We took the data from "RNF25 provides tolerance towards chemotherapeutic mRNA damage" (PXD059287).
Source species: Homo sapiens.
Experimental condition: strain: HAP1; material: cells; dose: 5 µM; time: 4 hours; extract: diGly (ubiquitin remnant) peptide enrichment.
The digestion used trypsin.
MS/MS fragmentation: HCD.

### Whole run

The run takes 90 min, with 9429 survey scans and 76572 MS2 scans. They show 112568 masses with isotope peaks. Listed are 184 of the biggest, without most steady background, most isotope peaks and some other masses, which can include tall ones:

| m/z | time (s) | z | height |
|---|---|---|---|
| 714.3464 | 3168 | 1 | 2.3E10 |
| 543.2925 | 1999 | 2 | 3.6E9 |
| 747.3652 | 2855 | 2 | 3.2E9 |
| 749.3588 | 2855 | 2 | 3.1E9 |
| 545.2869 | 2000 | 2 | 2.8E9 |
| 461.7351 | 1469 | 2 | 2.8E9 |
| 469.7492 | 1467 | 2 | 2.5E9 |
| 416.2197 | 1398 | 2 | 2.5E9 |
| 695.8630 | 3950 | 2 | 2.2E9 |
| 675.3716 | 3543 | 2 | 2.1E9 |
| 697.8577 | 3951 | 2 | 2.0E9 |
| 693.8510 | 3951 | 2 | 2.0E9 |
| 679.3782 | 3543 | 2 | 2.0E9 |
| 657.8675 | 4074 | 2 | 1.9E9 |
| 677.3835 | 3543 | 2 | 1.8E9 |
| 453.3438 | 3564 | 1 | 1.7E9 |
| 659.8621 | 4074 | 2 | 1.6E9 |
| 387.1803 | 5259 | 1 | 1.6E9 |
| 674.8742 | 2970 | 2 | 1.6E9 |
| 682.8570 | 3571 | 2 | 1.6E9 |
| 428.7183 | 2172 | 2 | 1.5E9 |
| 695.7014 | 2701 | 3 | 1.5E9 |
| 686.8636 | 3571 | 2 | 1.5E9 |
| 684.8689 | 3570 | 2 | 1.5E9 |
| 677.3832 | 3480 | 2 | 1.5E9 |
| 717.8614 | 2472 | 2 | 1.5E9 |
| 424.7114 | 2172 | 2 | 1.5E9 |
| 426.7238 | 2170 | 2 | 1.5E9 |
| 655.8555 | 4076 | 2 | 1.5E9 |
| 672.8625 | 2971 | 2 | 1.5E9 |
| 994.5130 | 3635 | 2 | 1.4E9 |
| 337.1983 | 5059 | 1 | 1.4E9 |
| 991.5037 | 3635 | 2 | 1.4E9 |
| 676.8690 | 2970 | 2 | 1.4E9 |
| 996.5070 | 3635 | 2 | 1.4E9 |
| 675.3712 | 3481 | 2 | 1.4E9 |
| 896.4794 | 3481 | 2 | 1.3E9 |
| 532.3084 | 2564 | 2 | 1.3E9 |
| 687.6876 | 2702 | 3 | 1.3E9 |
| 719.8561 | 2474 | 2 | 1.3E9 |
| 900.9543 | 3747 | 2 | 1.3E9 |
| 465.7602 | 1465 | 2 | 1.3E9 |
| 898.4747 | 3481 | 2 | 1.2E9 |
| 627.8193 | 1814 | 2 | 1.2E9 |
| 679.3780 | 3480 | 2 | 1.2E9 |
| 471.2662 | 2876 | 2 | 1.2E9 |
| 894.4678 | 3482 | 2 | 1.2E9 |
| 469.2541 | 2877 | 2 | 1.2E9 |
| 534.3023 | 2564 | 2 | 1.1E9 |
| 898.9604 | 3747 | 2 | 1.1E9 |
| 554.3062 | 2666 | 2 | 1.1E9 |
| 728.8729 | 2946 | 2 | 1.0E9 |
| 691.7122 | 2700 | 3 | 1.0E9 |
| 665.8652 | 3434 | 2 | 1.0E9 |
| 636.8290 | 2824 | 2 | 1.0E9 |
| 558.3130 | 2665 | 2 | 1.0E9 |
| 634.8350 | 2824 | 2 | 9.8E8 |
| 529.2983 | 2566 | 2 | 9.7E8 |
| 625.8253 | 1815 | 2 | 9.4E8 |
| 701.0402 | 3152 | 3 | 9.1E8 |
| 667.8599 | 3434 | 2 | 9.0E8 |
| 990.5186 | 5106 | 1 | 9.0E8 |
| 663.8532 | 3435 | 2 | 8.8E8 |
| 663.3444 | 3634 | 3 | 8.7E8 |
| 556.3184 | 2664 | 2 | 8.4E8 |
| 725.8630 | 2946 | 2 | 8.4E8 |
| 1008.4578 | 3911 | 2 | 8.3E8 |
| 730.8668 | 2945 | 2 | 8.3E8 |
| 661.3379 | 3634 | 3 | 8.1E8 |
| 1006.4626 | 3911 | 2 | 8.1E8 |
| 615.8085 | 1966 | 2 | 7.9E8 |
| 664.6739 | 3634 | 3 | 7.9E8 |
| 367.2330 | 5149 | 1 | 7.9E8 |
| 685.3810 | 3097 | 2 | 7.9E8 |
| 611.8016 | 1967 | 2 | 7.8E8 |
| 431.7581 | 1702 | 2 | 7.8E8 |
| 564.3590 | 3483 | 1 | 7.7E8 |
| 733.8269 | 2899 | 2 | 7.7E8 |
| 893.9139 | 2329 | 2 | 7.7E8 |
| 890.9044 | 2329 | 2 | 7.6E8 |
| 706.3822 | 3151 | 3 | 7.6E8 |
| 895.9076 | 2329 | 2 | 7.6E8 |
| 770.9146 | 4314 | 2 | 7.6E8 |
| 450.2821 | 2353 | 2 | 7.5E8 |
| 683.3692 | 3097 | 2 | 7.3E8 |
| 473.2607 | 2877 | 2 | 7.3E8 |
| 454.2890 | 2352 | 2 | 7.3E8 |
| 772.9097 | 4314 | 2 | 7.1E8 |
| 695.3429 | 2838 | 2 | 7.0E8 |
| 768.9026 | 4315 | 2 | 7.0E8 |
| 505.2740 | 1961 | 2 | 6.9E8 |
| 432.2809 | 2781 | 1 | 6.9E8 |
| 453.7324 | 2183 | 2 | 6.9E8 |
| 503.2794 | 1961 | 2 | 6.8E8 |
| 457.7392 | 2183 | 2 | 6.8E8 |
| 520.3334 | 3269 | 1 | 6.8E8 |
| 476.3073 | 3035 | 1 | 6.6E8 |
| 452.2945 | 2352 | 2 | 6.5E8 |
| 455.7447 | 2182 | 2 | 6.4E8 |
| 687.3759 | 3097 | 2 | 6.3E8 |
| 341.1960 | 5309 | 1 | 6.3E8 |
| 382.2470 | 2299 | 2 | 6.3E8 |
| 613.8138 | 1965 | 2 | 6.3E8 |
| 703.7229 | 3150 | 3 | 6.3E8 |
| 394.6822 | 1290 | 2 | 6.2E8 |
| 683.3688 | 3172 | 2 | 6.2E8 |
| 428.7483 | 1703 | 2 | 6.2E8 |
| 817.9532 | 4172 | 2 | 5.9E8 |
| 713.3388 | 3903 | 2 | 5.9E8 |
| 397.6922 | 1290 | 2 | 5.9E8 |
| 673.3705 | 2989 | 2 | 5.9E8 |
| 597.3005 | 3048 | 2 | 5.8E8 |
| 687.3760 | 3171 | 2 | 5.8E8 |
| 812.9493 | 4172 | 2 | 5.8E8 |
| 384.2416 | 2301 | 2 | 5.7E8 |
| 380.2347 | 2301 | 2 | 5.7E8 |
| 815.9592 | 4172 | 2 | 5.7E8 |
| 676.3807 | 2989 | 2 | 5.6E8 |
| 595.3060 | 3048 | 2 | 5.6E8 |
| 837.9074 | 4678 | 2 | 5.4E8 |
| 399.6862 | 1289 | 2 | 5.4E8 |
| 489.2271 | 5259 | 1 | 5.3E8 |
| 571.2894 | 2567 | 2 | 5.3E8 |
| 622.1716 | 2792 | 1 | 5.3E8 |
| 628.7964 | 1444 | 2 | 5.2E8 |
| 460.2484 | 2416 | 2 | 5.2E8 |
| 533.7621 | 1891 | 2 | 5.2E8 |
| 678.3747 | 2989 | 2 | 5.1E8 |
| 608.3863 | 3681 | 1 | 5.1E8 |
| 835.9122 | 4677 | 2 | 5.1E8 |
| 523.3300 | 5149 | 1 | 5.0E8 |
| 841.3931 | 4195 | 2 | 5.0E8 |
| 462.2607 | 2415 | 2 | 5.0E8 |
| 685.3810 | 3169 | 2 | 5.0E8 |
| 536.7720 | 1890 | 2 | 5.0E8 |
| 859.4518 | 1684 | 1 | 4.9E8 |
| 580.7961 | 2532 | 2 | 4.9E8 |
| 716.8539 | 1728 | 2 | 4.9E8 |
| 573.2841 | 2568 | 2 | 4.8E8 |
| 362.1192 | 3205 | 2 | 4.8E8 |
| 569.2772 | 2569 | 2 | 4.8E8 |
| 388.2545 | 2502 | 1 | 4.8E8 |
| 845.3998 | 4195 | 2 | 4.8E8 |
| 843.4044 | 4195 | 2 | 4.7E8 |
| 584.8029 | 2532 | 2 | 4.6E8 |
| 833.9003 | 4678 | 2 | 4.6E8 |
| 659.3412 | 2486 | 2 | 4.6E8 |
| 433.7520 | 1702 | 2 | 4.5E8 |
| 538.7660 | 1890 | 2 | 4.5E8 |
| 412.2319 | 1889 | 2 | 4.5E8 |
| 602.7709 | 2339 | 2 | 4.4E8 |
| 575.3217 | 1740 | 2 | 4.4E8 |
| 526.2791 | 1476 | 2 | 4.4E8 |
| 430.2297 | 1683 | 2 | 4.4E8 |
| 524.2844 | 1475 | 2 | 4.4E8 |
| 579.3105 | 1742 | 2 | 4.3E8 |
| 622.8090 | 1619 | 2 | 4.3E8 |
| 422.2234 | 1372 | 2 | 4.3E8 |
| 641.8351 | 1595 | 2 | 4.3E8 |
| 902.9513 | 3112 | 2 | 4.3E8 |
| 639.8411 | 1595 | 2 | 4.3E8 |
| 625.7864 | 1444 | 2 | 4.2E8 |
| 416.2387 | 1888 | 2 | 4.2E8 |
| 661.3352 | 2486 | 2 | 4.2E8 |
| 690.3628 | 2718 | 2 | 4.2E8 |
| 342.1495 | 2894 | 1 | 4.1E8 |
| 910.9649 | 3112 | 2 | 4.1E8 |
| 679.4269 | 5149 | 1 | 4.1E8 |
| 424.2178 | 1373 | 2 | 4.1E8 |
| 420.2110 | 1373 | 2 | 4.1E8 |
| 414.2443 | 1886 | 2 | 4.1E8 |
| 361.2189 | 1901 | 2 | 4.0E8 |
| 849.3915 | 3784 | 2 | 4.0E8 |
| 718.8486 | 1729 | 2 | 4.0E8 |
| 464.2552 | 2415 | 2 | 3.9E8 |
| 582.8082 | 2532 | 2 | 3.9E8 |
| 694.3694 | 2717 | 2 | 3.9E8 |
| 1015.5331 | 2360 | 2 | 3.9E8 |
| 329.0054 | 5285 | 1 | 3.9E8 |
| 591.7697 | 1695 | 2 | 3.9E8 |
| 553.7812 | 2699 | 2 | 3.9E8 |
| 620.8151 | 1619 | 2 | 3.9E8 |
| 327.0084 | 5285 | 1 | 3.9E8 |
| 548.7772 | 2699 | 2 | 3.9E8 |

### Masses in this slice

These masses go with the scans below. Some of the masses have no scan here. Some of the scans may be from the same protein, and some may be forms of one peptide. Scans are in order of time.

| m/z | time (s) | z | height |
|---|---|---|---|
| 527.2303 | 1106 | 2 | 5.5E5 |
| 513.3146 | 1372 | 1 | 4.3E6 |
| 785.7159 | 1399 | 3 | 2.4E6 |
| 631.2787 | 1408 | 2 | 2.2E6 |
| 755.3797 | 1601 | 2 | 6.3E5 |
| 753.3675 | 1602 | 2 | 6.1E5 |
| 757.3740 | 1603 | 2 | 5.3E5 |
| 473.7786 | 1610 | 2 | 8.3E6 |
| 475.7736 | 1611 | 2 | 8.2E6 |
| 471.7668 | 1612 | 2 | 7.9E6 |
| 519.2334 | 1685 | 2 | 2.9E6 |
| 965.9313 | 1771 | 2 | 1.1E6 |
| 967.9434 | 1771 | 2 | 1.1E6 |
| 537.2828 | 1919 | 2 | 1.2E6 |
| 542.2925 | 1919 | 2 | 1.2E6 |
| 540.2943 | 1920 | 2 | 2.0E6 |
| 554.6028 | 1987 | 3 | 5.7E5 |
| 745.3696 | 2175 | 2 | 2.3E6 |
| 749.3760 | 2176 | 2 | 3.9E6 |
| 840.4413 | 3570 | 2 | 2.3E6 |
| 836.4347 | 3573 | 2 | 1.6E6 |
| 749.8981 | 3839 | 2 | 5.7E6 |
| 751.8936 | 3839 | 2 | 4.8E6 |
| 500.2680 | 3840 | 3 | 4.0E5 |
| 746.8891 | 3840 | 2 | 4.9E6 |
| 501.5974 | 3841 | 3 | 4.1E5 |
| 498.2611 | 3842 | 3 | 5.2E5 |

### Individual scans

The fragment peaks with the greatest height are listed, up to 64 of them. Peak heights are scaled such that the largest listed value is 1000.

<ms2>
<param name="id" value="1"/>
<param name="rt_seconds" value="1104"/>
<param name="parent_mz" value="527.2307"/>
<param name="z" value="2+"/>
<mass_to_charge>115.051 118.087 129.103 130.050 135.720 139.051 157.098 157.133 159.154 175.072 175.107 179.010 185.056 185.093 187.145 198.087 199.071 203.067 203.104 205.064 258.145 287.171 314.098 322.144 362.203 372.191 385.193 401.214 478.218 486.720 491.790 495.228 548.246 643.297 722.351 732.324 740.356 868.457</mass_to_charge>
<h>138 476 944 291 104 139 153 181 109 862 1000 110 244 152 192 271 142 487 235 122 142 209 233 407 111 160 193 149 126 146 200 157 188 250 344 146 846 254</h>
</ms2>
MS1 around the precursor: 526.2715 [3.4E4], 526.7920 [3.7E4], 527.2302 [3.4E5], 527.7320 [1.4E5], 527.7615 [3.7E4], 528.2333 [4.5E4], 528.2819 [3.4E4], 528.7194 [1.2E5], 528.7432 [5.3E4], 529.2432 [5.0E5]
What each peak is: y1 (118.087); y2-H2O (157.098); a2 (175.072); y2 (175.107); b2-H2O (185.056); b2 (203.067); y3-CH4SO (258.145); b3-H2O (314.098); y3 (322.144); int K(gg)SA (401.214); precursor-CH4SO 2+ (495.228); y6 (722.351); b6 (732.324)
Putative peptide: DSEK(gg)SAM(ox)GV
Estimated confidence: 99%
Protein: GDP-fucose transporter 1 (SLC35C1, Q96A29)

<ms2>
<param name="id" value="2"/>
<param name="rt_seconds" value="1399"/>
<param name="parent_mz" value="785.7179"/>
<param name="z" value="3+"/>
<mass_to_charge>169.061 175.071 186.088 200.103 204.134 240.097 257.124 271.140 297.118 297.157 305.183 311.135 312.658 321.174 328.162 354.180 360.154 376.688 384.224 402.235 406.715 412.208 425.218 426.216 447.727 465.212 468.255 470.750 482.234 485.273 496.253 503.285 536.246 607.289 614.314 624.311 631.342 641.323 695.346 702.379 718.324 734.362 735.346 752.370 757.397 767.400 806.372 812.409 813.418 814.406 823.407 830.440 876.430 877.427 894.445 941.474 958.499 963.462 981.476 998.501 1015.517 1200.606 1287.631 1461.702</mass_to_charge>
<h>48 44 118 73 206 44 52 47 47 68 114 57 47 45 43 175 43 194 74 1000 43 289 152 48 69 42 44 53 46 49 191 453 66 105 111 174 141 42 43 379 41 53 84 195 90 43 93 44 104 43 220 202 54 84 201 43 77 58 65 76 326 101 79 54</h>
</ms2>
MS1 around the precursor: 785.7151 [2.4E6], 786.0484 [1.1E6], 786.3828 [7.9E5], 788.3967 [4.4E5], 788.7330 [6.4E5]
What each peak is: int SS (175.071); int GQ (186.088); int AQ (200.103); y2 (204.134); int QQ (257.124); int AAQ (271.140); y3 (305.183); b5 2+ (312.658); int AQQ (328.162); b2 (354.180); int SSGQ (360.154); b6 2+ (376.688); y4-H2O (384.224); y4 (402.235); y8-H2O 2+ (406.715); b7 2+ (412.208); b3 (425.218); b8 2+ (447.727); a4 (468.255); y9-H2O 2+ (470.750); b9-H2O 2+ (482.234); y5-H2O (485.273); b4 (496.253); y5 (503.285); b5-NH3 (607.289); y6-NH3 (614.314); b5 (624.311); y6 (631.342); y7 (702.379); b6-H2O (734.362); b6-NH3 (735.346); b6 (752.370); b7-NH3 (806.372); y8-NH3 (813.418); b7 (823.407); y8 (830.440); b8-H2O (876.430); b8-NH3 (877.427); b8 (894.445); y9-NH3 (941.474); y9 (958.499); b9-H2O (963.462); b9 (981.476); y10-NH3 (998.501); y10 (1015.517); y12 (1200.606); y13 (1287.631); y15 (1461.702)
Putative peptide: (pyro)-QK(gg)AAQQAASSSGQGQQAQTPTGK
Estimated confidence: 99%
Protein: Casein kinase I isoform alpha (CSNK1A1, P48729)

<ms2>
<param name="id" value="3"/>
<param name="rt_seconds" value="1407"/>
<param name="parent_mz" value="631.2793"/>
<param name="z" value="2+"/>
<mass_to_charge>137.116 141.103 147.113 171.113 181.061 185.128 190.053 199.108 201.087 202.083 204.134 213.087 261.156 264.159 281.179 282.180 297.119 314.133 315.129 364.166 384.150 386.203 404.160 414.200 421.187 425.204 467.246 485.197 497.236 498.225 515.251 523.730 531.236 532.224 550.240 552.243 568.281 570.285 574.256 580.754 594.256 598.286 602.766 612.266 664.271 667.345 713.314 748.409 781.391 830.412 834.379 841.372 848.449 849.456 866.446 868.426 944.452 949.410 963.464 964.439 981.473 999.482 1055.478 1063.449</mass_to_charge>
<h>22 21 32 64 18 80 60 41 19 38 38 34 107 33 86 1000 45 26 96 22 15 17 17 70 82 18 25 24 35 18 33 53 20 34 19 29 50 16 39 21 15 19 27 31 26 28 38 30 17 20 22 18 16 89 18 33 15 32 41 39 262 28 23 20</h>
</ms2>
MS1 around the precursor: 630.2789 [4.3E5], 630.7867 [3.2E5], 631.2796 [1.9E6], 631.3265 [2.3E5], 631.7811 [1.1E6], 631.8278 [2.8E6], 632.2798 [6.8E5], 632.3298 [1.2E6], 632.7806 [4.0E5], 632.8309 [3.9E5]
What each peak is: y1 (147.113); b1 (190.053); a3 (404.160); y3 (425.204); y4 (667.345); y5 (830.412); y6 (944.452); y7-NH3 (1055.478)
Putative peptide: (ac)-M(ox)QNYK(gg)YDK
Estimated confidence: 55%
Runners-up: (ac)-M(ox)QNYKYDK(gg) (35%)
Positional isomers that this scan does not fully resolve.
Protein: Phospholipid phosphatase 3 (PLPP3, O14495)

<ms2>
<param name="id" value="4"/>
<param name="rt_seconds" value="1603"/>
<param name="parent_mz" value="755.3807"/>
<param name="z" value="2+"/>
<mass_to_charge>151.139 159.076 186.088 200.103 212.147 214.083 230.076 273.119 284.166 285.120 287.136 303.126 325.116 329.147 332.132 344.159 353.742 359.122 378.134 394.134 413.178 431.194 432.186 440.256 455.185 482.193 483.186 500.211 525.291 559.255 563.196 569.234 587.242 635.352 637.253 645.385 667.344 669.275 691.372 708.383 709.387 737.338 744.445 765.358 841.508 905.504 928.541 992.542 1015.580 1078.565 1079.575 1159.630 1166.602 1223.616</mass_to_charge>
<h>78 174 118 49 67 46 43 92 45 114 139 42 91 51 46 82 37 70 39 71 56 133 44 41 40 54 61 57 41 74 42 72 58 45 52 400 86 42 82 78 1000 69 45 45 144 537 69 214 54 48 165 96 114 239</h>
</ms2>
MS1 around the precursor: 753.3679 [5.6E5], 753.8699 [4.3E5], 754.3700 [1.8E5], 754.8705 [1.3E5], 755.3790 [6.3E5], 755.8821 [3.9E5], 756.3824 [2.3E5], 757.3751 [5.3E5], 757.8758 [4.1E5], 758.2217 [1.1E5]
What each peak is: y1 (151.139); b2 (159.076); int QG (186.088); int AQ (200.103); int QGS (273.119); b3 (287.136); b4 (344.159); b5-H2O (413.178); b5 (431.194); b6-H2O (500.211); y4 (525.291); int PSM(ox)VQ (559.255); b7-H2O (587.242); y6-CH4SO (645.385); y13-H2O 2+ (667.344); y6-H2O (691.372); y6 (709.387); y8-CH4SO (841.508); y8 (905.504); y9-CH4SO (928.541); y9 (992.542); y10-CH4SO (1015.580); y10 (1079.575); y12-CH4SO (1159.630); y11 (1166.602); y12 (1223.616)
Putative peptide: SAQGSSSPVPSM(ox)VQK(+4)
Estimated confidence: 99%
Protein: Nuclear pore complex protein Nup214 (NUP214, P35658)

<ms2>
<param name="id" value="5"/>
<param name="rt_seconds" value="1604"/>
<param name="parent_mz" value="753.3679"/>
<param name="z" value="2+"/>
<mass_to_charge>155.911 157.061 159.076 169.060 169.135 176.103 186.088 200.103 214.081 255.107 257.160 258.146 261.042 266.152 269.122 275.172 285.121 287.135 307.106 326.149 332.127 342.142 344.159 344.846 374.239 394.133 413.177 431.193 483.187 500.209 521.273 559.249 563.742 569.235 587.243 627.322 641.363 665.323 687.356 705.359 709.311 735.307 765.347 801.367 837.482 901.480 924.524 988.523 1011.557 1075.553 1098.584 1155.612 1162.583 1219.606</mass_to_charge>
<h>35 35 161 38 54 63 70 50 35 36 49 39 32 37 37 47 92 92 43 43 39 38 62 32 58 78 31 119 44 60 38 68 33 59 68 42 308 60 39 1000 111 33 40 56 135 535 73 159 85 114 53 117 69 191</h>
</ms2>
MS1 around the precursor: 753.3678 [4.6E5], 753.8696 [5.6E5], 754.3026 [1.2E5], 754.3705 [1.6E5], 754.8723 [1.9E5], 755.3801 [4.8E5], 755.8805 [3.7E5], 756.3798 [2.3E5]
Against scan 4, this peptide measures about 4.03 Da lighter. The peaks in common include scan 4's b2, b3, b4 and b5. Shifted by that mass: that scan's y4 to 521.273, y6 to 705.359, y8 to 901.480, y9 to 988.523, y10 to 1075.553.
What each peak is: b2 (159.076); int QG (186.088); int AQ (200.103); y2-H2O (257.160); y2-NH3 (258.146); b3-H2O (269.122); y2 (275.172); b3 (287.135); b4-H2O (326.149); int PSM(ox) (332.127); b4 (344.159); y3 (374.239); b5-H2O (413.177); b5 (431.193); b6-H2O (500.209); y4 (521.273); b7-H2O (587.243); int PVPSM(ox)V (627.322); y6-CH4SO (641.363); y13-H2O 2+ (665.323); y6-H2O (687.356); y6 (705.359); b9 (801.367); y8-CH4SO (837.482); y8 (901.480); y9 (988.523); y10 (1075.553); y11-CH4SO (1098.584); y11 (1162.583); y12 (1219.606)
Putative peptide: SAQGSSSPVPSM(ox)VQK
Estimated confidence: 99%
Protein: Nuclear pore complex protein Nup214 (NUP214, P35658)

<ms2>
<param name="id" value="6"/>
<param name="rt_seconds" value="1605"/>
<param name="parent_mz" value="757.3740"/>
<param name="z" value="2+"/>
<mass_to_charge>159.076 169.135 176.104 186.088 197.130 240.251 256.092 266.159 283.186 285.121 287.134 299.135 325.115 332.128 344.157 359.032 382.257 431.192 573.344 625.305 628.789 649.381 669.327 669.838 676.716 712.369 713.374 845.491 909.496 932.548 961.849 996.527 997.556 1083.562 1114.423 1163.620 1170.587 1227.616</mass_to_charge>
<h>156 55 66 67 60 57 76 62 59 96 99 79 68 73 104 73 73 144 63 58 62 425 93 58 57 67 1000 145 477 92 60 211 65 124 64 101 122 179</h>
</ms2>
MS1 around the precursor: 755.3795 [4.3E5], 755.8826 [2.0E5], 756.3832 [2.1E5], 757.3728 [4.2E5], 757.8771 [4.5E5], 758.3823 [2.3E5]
Against scan 5, this peptide measures about 8.01 Da heavier. Shared peaks include scan 5's b2, b3, b4 and b5. Moved by the same mass: that scan's y2 to 283.186, y3 to 382.257, y6 to 713.374, y8 to 909.496, y9 to 996.527.
What each peak is: b2 (159.076); int PV-CO (169.135); int QG (186.088); int PV (197.130); y2-NH3 (266.159); y2 (283.186); b3 (287.134); int PSM(ox) (332.128); b4 (344.157); y3 (382.257); b5 (431.192); y6-CH4SO (649.381); y13-H2O 2+ (669.327); y6 (713.374); y8 (909.496); y9 (996.527); y10 (1083.562); y12-CH4SO (1163.620); y11 (1170.587); y12 (1227.616)
Putative peptide: SAQGSSSPVPSM(ox)VQK(+8)
Estimated confidence: 98%
Protein: Nuclear pore complex protein Nup214 (NUP214, P35658)

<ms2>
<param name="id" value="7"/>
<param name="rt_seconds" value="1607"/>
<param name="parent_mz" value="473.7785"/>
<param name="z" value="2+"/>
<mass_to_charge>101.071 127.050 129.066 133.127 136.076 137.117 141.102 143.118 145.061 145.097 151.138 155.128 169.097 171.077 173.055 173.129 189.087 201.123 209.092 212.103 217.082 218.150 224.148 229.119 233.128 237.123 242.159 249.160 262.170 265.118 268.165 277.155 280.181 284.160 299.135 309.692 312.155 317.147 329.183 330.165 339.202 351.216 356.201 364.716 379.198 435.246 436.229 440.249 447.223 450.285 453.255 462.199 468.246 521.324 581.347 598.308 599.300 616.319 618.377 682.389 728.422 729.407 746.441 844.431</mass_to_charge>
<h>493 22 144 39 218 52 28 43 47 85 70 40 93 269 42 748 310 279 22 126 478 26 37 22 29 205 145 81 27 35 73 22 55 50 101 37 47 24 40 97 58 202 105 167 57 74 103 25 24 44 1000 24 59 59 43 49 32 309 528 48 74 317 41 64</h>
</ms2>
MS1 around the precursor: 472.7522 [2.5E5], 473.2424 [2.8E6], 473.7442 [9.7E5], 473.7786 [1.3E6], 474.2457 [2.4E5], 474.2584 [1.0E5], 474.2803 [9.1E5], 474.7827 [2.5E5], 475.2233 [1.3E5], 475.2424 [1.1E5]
What each peak is: Q immonium (101.071); y1-H2O (133.127); y1 (151.138); a2 (173.129); b2 (201.123); y2-H2O (262.170); int PAV (268.165); y2 (280.181); y6 2+ (309.692); b3-NH3 (312.155); b3 (329.183); int LQP (339.202); y3 (351.216); y7-H2O 2+ (364.716); y4 (450.285); int PAVAE (468.246); y5 (521.324); y6 (618.377); y7-H2O (728.422); y7-NH3 (729.407); y7 (746.441)
Putative peptide: SLQPAVAEK(+4)
Estimated confidence: 99%
Protein: Nuclear pore complex protein Nup214 (NUP214, P35658)

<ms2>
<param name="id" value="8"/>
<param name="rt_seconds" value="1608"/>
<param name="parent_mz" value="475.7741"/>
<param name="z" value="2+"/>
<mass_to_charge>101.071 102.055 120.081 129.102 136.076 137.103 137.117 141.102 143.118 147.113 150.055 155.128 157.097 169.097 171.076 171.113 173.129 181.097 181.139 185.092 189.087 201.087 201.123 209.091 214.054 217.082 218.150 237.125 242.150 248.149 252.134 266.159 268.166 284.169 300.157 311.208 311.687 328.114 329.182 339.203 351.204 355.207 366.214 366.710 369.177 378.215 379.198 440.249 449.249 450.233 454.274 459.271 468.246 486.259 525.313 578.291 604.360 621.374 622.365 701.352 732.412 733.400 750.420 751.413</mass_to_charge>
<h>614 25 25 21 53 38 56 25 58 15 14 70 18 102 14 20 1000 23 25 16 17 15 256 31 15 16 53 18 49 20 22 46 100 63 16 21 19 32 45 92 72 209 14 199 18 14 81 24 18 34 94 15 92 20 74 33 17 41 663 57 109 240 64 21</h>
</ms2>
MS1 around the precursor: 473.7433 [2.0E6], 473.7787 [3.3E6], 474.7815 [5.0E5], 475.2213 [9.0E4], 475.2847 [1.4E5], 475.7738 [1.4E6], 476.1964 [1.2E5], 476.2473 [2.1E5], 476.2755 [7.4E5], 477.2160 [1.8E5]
Against scan 7, this peptide measures about 3.99 Da heavier. Shared peaks include that scan's b2 and b3. Moved by the same mass: scan 7's y1 to 155.128, y2 to 284.169, y3 to 355.207, y4 to 454.274, y5 to 525.313.
What each peak is: Q immonium (101.071); E immonium (102.055); y1-H2O (137.117); int PA-CO (141.102); int AV-CO (143.118); y1 (155.128); int PA (169.097); int AV (171.113); a2 (173.129); int AE (201.087); b2 (201.123); int LQ (242.150); y2-H2O (266.159); int PAV (268.166); y2 (284.169); int VAE (300.157); y6 2+ (311.687); b3 (329.182); int LQP (339.203); y3 (355.207); y7-H2O 2+ (366.710); y4 (454.274); int PAVAE (468.246); y5 (525.313); y6-H2O (604.360); y6 (622.365); y7-H2O (732.412); y7-NH3 (733.400); y7 (750.420)
Putative peptide: SLQPAVAEK(+8)
Estimated confidence: 99%
Protein: Nuclear pore complex protein Nup214 (NUP214, P35658)

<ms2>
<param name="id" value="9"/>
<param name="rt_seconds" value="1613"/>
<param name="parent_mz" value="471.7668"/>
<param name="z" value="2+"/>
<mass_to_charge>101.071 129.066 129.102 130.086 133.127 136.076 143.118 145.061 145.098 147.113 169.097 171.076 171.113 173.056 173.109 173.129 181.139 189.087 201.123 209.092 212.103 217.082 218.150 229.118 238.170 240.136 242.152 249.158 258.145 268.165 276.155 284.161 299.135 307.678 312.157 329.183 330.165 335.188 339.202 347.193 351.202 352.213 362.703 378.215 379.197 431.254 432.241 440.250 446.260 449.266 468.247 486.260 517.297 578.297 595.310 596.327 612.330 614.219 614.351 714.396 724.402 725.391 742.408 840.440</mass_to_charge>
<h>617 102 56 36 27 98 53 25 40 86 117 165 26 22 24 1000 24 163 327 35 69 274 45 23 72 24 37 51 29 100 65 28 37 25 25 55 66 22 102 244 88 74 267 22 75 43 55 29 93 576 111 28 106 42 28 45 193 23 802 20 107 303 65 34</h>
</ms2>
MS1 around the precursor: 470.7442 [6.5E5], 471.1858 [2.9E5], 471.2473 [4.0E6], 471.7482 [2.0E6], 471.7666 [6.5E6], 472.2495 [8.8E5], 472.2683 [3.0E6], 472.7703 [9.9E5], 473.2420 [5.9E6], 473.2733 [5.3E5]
Against scan 7, the neutral mass is about 4.02 Da lighter. Shared peaks include that scan's b2 and b3. Moved by the same mass: that scan's y1 to 147.113, y2 to 276.155, y3 to 347.193, y4 to 446.260, y5 to 517.297.
What each peak is: Q immonium (101.071); y1-H2O (129.102); y1-NH3 (130.086); int AV-CO (143.118); y1 (147.113); int PA (169.097); int AV (171.113); a2 (173.129); b2 (201.123); int LQ (242.152); y2-H2O (258.145); int PAV (268.165); y2 (276.155); y6 2+ (307.678); b3-NH3 (312.157); b3 (329.183); y3-NH3 (330.165); int LQP (339.202); y3 (347.193); y7-H2O 2+ (362.703); y4 (446.260); int PAVAE (468.247); y5 (517.297); y6 (614.351); y7-H2O (724.402); y7 (742.408)
Putative peptide: SLQPAVAEK
Estimated confidence: 99%
Protein: Nuclear pore complex protein Nup214 (NUP214, P35658)

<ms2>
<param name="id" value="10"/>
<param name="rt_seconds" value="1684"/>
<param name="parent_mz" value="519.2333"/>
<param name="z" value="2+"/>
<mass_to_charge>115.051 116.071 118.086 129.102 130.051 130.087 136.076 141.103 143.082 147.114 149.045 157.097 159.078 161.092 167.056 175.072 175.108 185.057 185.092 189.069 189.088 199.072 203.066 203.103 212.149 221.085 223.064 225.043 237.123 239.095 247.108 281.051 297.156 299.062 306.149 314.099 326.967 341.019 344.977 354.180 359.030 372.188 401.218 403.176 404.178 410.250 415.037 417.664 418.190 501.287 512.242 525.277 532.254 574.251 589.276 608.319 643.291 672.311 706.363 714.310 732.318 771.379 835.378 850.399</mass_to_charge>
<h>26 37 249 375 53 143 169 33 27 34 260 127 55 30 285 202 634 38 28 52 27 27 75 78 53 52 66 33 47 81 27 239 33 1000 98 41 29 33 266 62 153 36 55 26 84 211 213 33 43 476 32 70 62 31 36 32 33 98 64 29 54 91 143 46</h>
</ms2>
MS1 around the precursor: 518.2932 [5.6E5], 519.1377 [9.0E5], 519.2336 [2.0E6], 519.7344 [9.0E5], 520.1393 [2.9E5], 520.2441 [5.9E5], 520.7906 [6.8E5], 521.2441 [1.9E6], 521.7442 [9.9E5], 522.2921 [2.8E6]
Compared with scan 1, the neutral mass is about 15.99 Da lighter. Recurring here: scan 1's b2, b6, y1 and y2. Moved by the same mass: scan 1's y3 to 306.149, y6 to 706.363.
What each peak is: y1 (118.086); y2-H2O (157.097); a2 (175.072); y2 (175.108); b2-H2O (185.057); b2 (203.066); y3 (306.149); b3-H2O (314.099); int K(gg)SA (401.218); int K(gg)SAM (532.254); b4 (574.251); y6 (706.363); b6-H2O (714.310); b6 (732.318)
Putative peptide: DSEK(gg)SAMGV
Estimated confidence: 99%
Protein: GDP-fucose transporter 1 (SLC35C1, Q96A29)

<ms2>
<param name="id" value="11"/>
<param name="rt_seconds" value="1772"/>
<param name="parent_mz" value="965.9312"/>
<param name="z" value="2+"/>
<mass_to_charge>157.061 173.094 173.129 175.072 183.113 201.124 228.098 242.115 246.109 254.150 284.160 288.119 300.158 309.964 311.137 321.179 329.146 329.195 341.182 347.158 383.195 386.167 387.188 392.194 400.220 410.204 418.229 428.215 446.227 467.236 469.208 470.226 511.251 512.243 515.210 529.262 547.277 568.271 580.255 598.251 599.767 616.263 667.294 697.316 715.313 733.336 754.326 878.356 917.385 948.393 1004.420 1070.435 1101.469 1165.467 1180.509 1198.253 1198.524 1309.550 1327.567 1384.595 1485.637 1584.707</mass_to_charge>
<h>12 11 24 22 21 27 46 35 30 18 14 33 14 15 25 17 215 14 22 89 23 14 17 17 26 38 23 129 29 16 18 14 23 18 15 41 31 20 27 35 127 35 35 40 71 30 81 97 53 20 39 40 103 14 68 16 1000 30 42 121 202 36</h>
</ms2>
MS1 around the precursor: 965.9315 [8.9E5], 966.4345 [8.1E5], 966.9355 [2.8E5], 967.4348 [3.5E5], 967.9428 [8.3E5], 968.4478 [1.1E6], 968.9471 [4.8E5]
What each peak is: b2-H2O (157.061); int AT (173.094); int TV-CO (173.129); b2 (175.072); int TV-H2O (183.113); int TV (201.124); b3-H2O (228.098); b3 (246.109); int TGE (288.119); y3 (321.179); b4-H2O (329.146); b4 (347.158); int VTGE (387.188); a5 (418.229); b5-H2O (428.215); b5 (446.227); b6-H2O (529.262); b6 (547.277); y6 (580.255); y12 2+ (599.767); y7 (667.294); b8 (733.336); y8 (754.326); y9 (917.385); y10 (1004.420); y11 (1101.469); y12-H2O (1180.509); y12 (1198.524); y13-H2O (1309.550); y13 (1327.567); y14 (1384.595); y15 (1485.637); y16 (1584.707)
Putative peptide: SSATVTGEPPSYSSGSDSSK
Estimated confidence: 99%
Protein: Nuclear pore complex protein Nup214 (NUP214, P35658)

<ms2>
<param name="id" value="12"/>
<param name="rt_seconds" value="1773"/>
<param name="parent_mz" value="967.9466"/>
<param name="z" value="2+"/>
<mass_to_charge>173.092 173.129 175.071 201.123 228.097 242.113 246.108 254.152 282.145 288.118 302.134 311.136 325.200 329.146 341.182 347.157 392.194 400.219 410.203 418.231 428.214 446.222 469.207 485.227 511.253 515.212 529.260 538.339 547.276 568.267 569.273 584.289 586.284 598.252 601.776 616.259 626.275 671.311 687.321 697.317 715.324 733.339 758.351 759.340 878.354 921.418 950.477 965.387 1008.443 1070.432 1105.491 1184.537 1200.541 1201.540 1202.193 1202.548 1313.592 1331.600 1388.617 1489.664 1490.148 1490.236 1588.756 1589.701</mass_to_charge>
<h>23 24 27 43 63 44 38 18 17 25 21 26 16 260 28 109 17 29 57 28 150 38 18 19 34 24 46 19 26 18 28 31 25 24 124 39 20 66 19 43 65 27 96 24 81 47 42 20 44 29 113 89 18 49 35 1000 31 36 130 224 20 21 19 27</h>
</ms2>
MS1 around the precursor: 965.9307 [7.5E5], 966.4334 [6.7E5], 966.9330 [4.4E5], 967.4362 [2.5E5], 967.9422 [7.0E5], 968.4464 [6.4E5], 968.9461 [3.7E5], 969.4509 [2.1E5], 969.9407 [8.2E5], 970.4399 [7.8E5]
Compared with scan 11, the neutral mass is about 4.03 Da heavier. The peaks in common include scan 11's b2, b3, b4, b5, b6 and b8. Moved by the same mass: scan 11's y3 to 325.200, y6 to 584.289, y7 to 671.311, y8 to 758.351, y9 to 921.418.
What each peak is: int AT (173.092); int TV-CO (173.129); b2 (175.071); int TV (201.123); b3-H2O (228.097); b3 (246.108); int PPS (282.145); int TGE (288.118); y3 (325.200); b4-H2O (329.146); b4 (347.157); a5 (418.231); b5-H2O (428.214); b5 (446.222); b6-H2O (529.260); b6 (547.276); y6 (584.289); b7-H2O (586.284); y12 2+ (601.776); y7 (671.311); b8-H2O (715.324); b8 (733.339); y8 (758.351); y9 (921.418); y10 (1008.443); y11 (1105.491); y12-H2O (1184.537); y12 (1202.548); y13-H2O (1313.592); y13 (1331.600); y14 (1388.617); y15 (1489.664); y16 (1588.756)
Putative peptide: SSATVTGEPPSYSSGSDSSK(+4)
Estimated confidence: 99%
Protein: Nuclear pore complex protein Nup214 (NUP214, P35658)

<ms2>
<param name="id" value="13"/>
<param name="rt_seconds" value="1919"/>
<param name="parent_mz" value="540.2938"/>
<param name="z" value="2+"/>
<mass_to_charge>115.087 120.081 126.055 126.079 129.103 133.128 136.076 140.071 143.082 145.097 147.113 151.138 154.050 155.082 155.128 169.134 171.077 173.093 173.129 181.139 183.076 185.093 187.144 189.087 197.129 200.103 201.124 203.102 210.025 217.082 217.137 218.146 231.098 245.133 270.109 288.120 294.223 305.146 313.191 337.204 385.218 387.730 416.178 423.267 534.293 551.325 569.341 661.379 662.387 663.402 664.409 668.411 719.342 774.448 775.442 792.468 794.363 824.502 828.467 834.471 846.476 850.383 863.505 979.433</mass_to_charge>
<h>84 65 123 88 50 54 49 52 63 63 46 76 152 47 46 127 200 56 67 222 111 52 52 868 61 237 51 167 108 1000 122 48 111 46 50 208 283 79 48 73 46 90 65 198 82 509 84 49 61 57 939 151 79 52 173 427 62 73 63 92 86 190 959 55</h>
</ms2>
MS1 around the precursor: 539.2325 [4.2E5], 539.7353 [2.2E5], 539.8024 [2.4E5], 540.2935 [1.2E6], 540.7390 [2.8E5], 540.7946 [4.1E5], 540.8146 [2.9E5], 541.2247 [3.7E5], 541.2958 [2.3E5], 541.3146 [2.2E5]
What each peak is: y1 (181.139); a2 (189.087); int AQ (200.103); b2 (217.082); b3-H2O (270.109); b3 (288.120); y2 (294.223); y6-H2O 2+ (387.730); b4 (416.178); y3 (423.267); y4-NH3 (534.293); y4 (551.325); y5 (664.409); y6-NH3 (775.442); y6 (792.468); y7-NH3 (846.476); y7 (863.505)
Putative peptide: SEAQLQEIR(+6)
Estimated confidence: 99%
Protein: Nuclear pore complex protein Nup214 (NUP214, P35658)

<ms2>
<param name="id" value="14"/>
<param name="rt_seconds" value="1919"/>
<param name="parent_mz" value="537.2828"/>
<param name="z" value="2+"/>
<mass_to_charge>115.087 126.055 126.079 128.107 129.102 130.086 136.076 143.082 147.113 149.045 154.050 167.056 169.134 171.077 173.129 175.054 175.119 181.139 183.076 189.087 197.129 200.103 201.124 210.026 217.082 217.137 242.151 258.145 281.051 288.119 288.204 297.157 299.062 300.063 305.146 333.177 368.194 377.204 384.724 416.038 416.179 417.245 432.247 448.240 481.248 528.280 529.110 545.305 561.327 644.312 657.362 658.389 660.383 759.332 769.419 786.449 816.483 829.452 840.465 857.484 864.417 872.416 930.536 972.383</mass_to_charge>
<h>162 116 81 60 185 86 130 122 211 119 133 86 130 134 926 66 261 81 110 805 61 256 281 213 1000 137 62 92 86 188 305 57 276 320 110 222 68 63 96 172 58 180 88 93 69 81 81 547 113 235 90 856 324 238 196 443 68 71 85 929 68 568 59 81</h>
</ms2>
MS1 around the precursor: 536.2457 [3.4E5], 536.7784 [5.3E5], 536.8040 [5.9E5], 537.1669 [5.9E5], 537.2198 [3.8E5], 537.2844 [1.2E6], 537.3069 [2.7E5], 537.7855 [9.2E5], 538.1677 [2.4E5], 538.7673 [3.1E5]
Relative to scan 13, the neutral mass is about 6.02 Da lighter. Shared peaks include scan 13's b2, b3 and b4. Shifted by that mass: that scan's y1 to 175.119, y2 to 288.204, y3 to 417.245, y4 to 545.305, y5 to 658.389.
What each peak is: y1 (175.119); a2 (189.087); int AQ (200.103); b2 (217.082); int QL (242.151); b3 (288.119); y2 (288.204); y6-H2O 2+ (384.724); b4 (416.179); y3 (417.245); precursor-H2O 2+ (528.280); y4 (545.305); y5 (658.389); y6-NH3 (769.419); y6 (786.449); y7-NH3 (840.465); y7 (857.484)
Putative peptide: SEAQLQEIR
Estimated confidence: 99%
Protein: Nuclear pore complex protein Nup214 (NUP214, P35658)

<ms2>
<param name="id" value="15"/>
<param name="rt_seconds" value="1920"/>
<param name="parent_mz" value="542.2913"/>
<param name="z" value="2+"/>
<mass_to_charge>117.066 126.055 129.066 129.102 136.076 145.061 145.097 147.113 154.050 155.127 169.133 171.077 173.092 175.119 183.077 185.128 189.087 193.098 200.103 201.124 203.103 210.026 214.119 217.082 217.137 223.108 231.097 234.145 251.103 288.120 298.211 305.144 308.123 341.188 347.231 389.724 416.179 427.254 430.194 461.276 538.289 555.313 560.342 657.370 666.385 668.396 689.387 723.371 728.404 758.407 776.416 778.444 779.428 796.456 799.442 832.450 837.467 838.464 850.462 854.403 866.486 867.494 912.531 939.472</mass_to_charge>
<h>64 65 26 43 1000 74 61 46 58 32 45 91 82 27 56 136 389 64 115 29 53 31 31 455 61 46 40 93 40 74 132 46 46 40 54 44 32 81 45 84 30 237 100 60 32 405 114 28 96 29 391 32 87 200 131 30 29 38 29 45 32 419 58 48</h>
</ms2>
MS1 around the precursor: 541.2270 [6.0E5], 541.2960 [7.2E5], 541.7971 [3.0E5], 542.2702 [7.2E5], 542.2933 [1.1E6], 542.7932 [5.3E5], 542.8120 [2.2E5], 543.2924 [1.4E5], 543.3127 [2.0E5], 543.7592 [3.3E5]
Relative to scan 14, this peptide measures about 10.02 Da heavier. The peaks in common include scan 14's b2, b3 and b4. Shifted by that mass: scan 14's y3 to 427.254, y4 to 555.313, y5 to 668.396, y6 to 796.456, y7 to 867.494.
What each peak is: y1 (185.128); a2 (189.087); int AQ (200.103); b2 (217.082); b3 (288.120); y2 (298.211); y6-H2O 2+ (389.724); b4 (416.179); y3 (427.254); y4-NH3 (538.289); y4 (555.313); y5 (668.396); y6-H2O (778.444); y6-NH3 (779.428); y6 (796.456); y7-NH3 (850.462); y7 (867.494)
Putative peptide: SEAQLQEIR(+10)
Estimated confidence: 99%
Protein: Nuclear pore complex protein Nup214 (NUP214, P35658)

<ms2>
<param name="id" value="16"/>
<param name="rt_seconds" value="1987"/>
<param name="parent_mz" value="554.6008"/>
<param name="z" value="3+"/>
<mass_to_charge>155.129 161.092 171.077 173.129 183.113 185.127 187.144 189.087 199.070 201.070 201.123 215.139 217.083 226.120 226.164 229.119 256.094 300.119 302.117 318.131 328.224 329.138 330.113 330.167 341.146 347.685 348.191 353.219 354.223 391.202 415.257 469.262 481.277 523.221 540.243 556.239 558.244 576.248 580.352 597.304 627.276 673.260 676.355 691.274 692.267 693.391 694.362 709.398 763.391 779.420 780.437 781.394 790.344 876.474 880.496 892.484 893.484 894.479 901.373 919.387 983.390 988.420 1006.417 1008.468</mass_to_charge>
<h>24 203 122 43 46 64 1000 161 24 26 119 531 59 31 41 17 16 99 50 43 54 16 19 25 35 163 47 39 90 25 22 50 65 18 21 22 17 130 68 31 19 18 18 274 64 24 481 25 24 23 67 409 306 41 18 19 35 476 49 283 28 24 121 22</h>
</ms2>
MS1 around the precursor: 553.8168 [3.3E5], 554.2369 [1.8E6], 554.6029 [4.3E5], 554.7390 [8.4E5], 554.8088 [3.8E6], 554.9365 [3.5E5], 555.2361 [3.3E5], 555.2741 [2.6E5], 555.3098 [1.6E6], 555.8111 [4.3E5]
What each peak is: none made
Putative peptide: not identified

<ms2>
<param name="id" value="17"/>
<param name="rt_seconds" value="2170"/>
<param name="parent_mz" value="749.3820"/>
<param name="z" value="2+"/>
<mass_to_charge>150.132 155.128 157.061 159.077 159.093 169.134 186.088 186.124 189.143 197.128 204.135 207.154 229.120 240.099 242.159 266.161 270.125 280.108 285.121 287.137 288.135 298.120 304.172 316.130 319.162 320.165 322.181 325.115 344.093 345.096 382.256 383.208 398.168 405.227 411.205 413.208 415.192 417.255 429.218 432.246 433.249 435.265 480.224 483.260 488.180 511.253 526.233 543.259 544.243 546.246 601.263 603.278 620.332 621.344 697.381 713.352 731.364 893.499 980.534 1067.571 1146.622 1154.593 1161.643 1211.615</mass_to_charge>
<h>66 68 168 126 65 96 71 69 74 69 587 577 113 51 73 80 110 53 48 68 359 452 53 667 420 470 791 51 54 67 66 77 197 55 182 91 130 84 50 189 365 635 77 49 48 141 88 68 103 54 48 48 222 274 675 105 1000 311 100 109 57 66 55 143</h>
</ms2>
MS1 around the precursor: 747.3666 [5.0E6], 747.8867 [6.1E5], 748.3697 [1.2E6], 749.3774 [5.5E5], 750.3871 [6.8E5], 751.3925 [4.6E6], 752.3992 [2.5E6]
Compared with scan 6, this peptide measures about 15.98 Da lighter. Recurring here: that scan's b2, b3 and y3. Moved by the same mass: that scan's y6 to 697.381, y8 to 893.499, y9 to 980.534, y10 to 1067.571, y11 to 1154.593.
What each peak is: y1 (155.128); b2 (159.077); y2-NH3 (266.161); b3 (287.137); y3 (382.256); y6 (697.381); y8 (893.499); y9 (980.534); y10 (1067.571); y11 (1154.593); y12 (1211.615)
Putative peptide: SAQGSSSPVPSMVQK(+8)
Estimated confidence: 99%
Protein: Nuclear pore complex protein Nup214 (NUP214, P35658)

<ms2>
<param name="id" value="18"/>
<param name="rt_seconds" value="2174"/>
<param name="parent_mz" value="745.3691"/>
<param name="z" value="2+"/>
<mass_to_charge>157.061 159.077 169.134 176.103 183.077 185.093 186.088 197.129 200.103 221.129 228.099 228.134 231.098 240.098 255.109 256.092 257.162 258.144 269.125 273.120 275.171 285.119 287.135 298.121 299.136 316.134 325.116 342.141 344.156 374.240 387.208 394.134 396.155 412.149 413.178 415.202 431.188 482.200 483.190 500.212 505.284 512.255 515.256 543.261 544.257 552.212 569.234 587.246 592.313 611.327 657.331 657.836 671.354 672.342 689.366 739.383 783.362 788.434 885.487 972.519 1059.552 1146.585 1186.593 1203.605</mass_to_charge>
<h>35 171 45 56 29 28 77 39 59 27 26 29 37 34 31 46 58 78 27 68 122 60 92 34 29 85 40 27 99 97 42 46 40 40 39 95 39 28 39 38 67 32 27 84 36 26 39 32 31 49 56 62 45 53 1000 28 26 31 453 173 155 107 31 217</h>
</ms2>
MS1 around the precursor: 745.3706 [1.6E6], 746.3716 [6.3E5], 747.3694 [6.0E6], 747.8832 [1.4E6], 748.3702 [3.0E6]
Relative to scan 17, this peptide measures about 8.03 Da lighter. The peaks in common include scan 17's b2 and b3. Shifted by that mass: that scan's y3 to 374.240, y6 to 689.366, y8 to 885.487, y9 to 972.519, y10 to 1059.552.
What each peak is: b2 (159.077); int PV-CO (169.134); int SP (185.093); int QG (186.088); int PV (197.129); int AQ (200.103); int VQ (228.134); int QGS-H2O (255.109); y2-H2O (257.162); y2-NH3 (258.144); b3-H2O (269.125); int QGS (273.120); y2 (275.171); b3 (287.135); int PSM-H2O (298.121); int PSM (316.134); b4 (344.156); y3 (374.240); b5-H2O (413.178); int VPSM (415.202); b5 (431.188); b6-H2O (500.212); y4 (505.284); int PVPSM (512.255); int PSMVQ (543.261); b7-H2O (587.246); y5 (592.313); int PVPSMV (611.327); y13-H2O 2+ (657.331); y13-H2O 2+ M+1 (657.836); y6-H2O (671.354); y6-NH3 (672.342); y6 (689.366); b9-H2O (783.362); y7 (788.434); y8 (885.487); y9 (972.519); y10 (1059.552); y11 (1146.585); y12 (1203.605)
Putative peptide: SAQGSSSPVPSMVQK
Estimated confidence: 99%
Protein: Nuclear pore complex protein Nup214 (NUP214, P35658)

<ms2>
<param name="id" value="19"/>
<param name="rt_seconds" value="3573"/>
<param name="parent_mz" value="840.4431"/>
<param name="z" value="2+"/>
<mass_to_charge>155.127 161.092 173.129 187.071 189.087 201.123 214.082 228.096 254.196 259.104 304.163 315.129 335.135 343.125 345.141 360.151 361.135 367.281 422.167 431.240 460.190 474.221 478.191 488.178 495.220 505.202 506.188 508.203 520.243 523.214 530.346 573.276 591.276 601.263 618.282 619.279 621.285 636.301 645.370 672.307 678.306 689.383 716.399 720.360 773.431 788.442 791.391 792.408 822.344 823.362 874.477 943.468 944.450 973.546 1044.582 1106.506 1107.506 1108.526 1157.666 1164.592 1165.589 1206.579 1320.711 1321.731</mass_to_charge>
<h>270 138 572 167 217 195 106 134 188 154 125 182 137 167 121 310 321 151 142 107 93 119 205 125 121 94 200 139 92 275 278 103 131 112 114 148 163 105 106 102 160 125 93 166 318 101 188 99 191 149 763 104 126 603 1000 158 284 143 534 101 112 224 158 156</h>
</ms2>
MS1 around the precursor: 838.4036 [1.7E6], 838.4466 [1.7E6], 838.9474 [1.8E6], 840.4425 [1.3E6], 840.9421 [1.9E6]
What each peak is: y1 (155.127); a2 (161.092); int VT-CO (173.129); int AD (187.071); b2 (189.087); int VT (201.123); b3-H2O (228.096); y2 (254.196); int SGN (259.104); int GNY (335.135); b4-NH3 (343.125); int TGAD (345.141); b4 (360.151); y3 (367.281); int SGNY (422.167); a5 (495.220); b5-H2O (505.202); b5-NH3 (506.188); b5 (523.214); y4 (530.346); b6 (636.301); y5 (645.370); y7 (773.431); y8 (874.477); y9 (973.546); y10 (1044.582); y11 (1157.666)
Putative peptide: TSGNYLAVTGADYIVK(+8)
Estimated confidence: 99%
Protein: WD repeat-containing protein 19 (WDR19, Q8NEZ3)

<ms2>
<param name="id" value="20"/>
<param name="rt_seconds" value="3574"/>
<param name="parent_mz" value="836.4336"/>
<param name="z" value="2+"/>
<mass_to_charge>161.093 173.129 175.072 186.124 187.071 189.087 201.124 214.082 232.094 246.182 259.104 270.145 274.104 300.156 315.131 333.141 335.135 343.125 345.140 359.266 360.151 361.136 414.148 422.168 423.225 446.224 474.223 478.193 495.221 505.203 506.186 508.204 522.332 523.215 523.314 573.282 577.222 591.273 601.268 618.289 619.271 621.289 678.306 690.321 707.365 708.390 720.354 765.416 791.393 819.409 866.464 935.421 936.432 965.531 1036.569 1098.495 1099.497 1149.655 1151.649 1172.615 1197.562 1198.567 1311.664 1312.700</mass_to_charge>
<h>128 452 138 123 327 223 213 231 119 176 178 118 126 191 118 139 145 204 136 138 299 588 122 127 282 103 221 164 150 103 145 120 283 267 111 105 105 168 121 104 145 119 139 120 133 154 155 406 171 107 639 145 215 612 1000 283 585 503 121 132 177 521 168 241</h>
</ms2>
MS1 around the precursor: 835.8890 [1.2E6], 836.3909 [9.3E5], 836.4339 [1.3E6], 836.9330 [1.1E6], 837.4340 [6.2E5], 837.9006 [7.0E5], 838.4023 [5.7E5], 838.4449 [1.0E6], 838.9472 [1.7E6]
Relative to scan 19, this peptide measures about 8.02 Da lighter. Shared peaks include that scan's b2, b4 and b5. Moved by the same mass: that scan's y2 to 246.182, y3 to 359.266, y4 to 522.332, y7 to 765.416, y8 to 866.464.
What each peak is: a2 (161.093); int VT-CO (173.129); int AD (187.071); b2 (189.087); int VT (201.124); y2 (246.182); int SGN (259.104); int GNY (335.135); b4-NH3 (343.125); int TGAD (345.140); y3 (359.266); b4 (360.151); int SGNY (422.168); a5 (495.221); b5-H2O (505.203); b5-NH3 (506.186); y4 (522.332); b5 (523.215); b6-H2O (618.289); b6-NH3 (619.271); y6 (708.390); y7 (765.416); y8 (866.464); y9 (965.531); y10 (1036.569); y11 (1149.655)
Putative peptide: TSGNYLAVTGADYIVK
Estimated confidence: 99%
Protein: WD repeat-containing protein 19 (WDR19, Q8NEZ3)

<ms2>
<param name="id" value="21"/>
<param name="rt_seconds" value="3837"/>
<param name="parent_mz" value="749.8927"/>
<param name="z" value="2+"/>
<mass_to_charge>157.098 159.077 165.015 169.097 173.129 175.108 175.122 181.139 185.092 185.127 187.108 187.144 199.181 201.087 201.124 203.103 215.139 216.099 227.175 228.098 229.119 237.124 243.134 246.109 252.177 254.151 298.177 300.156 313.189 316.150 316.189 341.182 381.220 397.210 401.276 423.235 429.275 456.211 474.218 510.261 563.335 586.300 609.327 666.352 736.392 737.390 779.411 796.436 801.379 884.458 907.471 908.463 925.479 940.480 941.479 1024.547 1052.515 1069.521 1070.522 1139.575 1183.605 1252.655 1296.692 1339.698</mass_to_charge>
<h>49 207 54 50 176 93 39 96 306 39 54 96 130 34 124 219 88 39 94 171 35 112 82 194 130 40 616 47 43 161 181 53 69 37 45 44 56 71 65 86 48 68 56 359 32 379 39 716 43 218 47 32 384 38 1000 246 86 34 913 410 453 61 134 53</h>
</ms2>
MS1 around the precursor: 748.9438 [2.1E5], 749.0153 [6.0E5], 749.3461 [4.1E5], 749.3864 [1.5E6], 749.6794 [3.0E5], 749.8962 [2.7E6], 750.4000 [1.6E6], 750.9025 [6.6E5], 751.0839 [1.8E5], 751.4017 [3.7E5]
What each peak is: int GV (157.098); a2 (175.108); y1 (181.139); b2-H2O (185.092); int TL-CO (187.144); int LL-CO (199.181); int EA (201.087); int VE-CO (201.124); b2 (203.103); int TL (215.139); int LL (227.175); int VE (229.119); int LE (243.134); y2 (252.177); b3-H2O (298.177); int LEG (300.156); b3 (316.189); y3 (381.220); a4 (401.276); b4 (429.275); y4 (510.261); y5 (609.327); y6 (666.352); y7 (737.390); y8 (884.458); y9 (941.479); y10-H2O (1052.515); y10 (1070.522); y11 (1183.605); y12 (1296.692)
Putative peptide: TTLLEGFAGVEEAR(+6)
Estimated confidence: 99%
Protein: Nuclear pore complex protein Nup214 (NUP214, P35658)

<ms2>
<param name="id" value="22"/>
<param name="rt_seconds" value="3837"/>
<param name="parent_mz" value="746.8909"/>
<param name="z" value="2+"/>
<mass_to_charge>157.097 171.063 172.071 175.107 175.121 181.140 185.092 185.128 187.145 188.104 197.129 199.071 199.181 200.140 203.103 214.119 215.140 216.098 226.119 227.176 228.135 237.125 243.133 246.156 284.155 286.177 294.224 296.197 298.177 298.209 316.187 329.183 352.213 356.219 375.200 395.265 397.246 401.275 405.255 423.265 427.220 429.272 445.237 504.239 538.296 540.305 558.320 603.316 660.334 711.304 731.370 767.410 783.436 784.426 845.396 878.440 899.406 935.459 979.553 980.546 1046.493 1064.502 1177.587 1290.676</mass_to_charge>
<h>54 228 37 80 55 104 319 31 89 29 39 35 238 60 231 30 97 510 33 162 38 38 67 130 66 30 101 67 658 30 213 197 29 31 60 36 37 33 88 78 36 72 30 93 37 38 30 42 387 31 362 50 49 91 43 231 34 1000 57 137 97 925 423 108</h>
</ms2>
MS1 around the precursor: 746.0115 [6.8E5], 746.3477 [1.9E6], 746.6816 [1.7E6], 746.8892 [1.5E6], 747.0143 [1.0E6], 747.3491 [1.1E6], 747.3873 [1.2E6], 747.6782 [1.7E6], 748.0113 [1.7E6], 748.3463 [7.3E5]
Against scan 21, the neutral mass is about 6.00 Da lighter. Shared peaks include scan 21's b2, b3 and b4. Moved by the same mass: that scan's y5 to 603.316, y6 to 660.334, y7 to 731.370, y8 to 878.440, y9 to 935.459.
What each peak is: int GV (157.097); a2 (175.107); y1 (175.121); b2-H2O (185.092); int TL-CO (187.145); int TL-H2O (197.129); int LL-CO (199.181); b2 (203.103); int TL (215.140); int LL (227.176); int AGV (228.135); int LE (243.133); y2 (246.156); b3-H2O (298.177); b3 (316.187); int LLE (356.219); y3 (375.200); a4 (401.275); b4 (429.272); y4 (504.239); b5-H2O (540.305); b5 (558.320); y5 (603.316); y6 (660.334); y7 (731.370); y8 (878.440); y9 (935.459); y10-H2O (1046.493); y10 (1064.502); y11 (1177.587); y12 (1290.676)
Putative peptide: TTLLEGFAGVEEAR
Estimated confidence: 99%
Protein: Nuclear pore complex protein Nup214 (NUP214, P35658)

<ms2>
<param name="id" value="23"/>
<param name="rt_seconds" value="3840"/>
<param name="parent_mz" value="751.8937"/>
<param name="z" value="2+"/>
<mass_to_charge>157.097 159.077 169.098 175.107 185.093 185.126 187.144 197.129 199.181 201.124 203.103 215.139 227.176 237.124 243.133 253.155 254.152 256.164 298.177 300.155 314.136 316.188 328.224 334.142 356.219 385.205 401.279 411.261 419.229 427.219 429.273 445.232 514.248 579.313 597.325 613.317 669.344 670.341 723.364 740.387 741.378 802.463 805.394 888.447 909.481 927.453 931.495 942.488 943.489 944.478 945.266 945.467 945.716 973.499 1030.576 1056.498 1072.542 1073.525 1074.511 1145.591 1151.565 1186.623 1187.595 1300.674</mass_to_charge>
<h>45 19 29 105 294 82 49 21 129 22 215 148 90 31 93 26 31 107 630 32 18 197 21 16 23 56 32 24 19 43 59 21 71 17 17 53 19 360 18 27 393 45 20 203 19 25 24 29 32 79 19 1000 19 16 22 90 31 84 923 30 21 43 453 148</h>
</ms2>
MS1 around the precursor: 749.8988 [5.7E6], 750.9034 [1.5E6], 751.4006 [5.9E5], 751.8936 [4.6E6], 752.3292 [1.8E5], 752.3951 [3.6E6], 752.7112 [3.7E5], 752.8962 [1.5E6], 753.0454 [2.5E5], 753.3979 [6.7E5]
Relative to scan 22, the neutral mass is about 10.01 Da heavier. Shared peaks include that scan's b2, b3 and b4. Shifted by that mass: scan 22's y1 to 185.126, y2 to 256.164, y3 to 385.205, y4 to 514.248, y5 to 613.317.
What each peak is: int GV (157.097); a2 (175.107); b2-H2O (185.093); y1 (185.126); int TL-CO (187.144); int TL-H2O (197.129); int LL-CO (199.181); b2 (203.103); int TL (215.139); int LL (227.176); int LE (243.133); y2 (256.164); b3-H2O (298.177); int LEG (300.155); b3 (316.188); int TLL (328.224); int EGF (334.142); int LLE (356.219); y3 (385.205); a4 (401.279); b4-H2O (411.261); b4 (429.273); y4 (514.248); b6-H2O (597.325); y5 (613.317); y6 (670.341); y7-H2O (723.364); y7 (741.378); y8 (888.447); y9-H2O (927.453); y9 (945.467); y10-H2O (1056.498); y10 (1074.511); y11 (1187.595); y12 (1300.674)
Putative peptide: TTLLEGFAGVEEAR(+10)
Estimated confidence: 99%
Protein: Nuclear pore complex protein Nup214 (NUP214, P35658)

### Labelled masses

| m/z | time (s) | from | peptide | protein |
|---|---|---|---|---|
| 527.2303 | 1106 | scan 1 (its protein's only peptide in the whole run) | DSEK(gg)SAM(ox)GV | SLC35C1 (rests on one peptide) |
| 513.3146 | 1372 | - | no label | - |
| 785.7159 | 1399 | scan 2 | (pyro)-QK(gg)AAQQAASSSGQGQQAQTPTGK | CSNK1A1 |
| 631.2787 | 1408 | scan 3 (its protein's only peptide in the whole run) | (ac)-M(ox)QNYK(gg)YDK (site uncertain) | PLPP3 (rests on one peptide) |
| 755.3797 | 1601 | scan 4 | SAQGSSSPVPSM(ox)VQK(+4) | NUP214 |
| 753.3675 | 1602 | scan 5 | SAQGSSSPVPSM(ox)VQK | NUP214 |
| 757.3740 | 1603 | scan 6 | SAQGSSSPVPSM(ox)VQK(+8) | NUP214 |
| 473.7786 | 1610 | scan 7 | SLQPAVAEK(+4) | NUP214 |
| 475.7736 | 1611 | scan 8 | SLQPAVAEK(+8) | NUP214 |
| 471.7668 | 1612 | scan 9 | SLQPAVAEK | NUP214 |
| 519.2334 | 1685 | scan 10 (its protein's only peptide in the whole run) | DSEK(gg)SAMGV | SLC35C1 (rests on one peptide) |
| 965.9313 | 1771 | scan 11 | SSATVTGEPPSYSSGSDSSK | NUP214 |
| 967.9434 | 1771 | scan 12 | SSATVTGEPPSYSSGSDSSK(+4) | NUP214 |
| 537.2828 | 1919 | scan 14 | SEAQLQEIR | NUP214 |
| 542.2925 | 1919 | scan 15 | SEAQLQEIR(+10) | NUP214 |
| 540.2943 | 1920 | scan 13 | SEAQLQEIR(+6) | NUP214 |
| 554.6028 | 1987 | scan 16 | no label | - |
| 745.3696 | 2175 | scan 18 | SAQGSSSPVPSMVQK | NUP214 |
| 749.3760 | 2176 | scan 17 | SAQGSSSPVPSMVQK(+8) | NUP214 |
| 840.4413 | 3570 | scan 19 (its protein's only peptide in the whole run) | TSGNYLAVTGADYIVK(+8) | WDR19 (rests on one peptide) |
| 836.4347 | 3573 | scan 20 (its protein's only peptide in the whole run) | TSGNYLAVTGADYIVK | WDR19 (rests on one peptide) |
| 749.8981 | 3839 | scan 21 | TTLLEGFAGVEEAR(+6) | NUP214 |
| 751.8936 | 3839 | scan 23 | TTLLEGFAGVEEAR(+10) | NUP214 |
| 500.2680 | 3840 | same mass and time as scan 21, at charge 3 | TTLLEGFAGVEEAR(+6) | NUP214 |
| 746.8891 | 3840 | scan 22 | TTLLEGFAGVEEAR | NUP214 |
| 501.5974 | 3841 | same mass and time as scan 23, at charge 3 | TTLLEGFAGVEEAR(+10) | NUP214 |
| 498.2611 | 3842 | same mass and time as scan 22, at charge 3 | TTLLEGFAGVEEAR | NUP214 |

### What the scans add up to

- Scans 4, 5, 6, 7, 8, 9, 11, 12, 13, 14, 15, 17, 18, 21, 22 and 23: 5 peptides of Nuclear pore complex protein Nup214 (NUP214, P35658). These scans cover residues 491-510, 651-665, 683-691, 770-783 and 807-815 of its 2090 residues.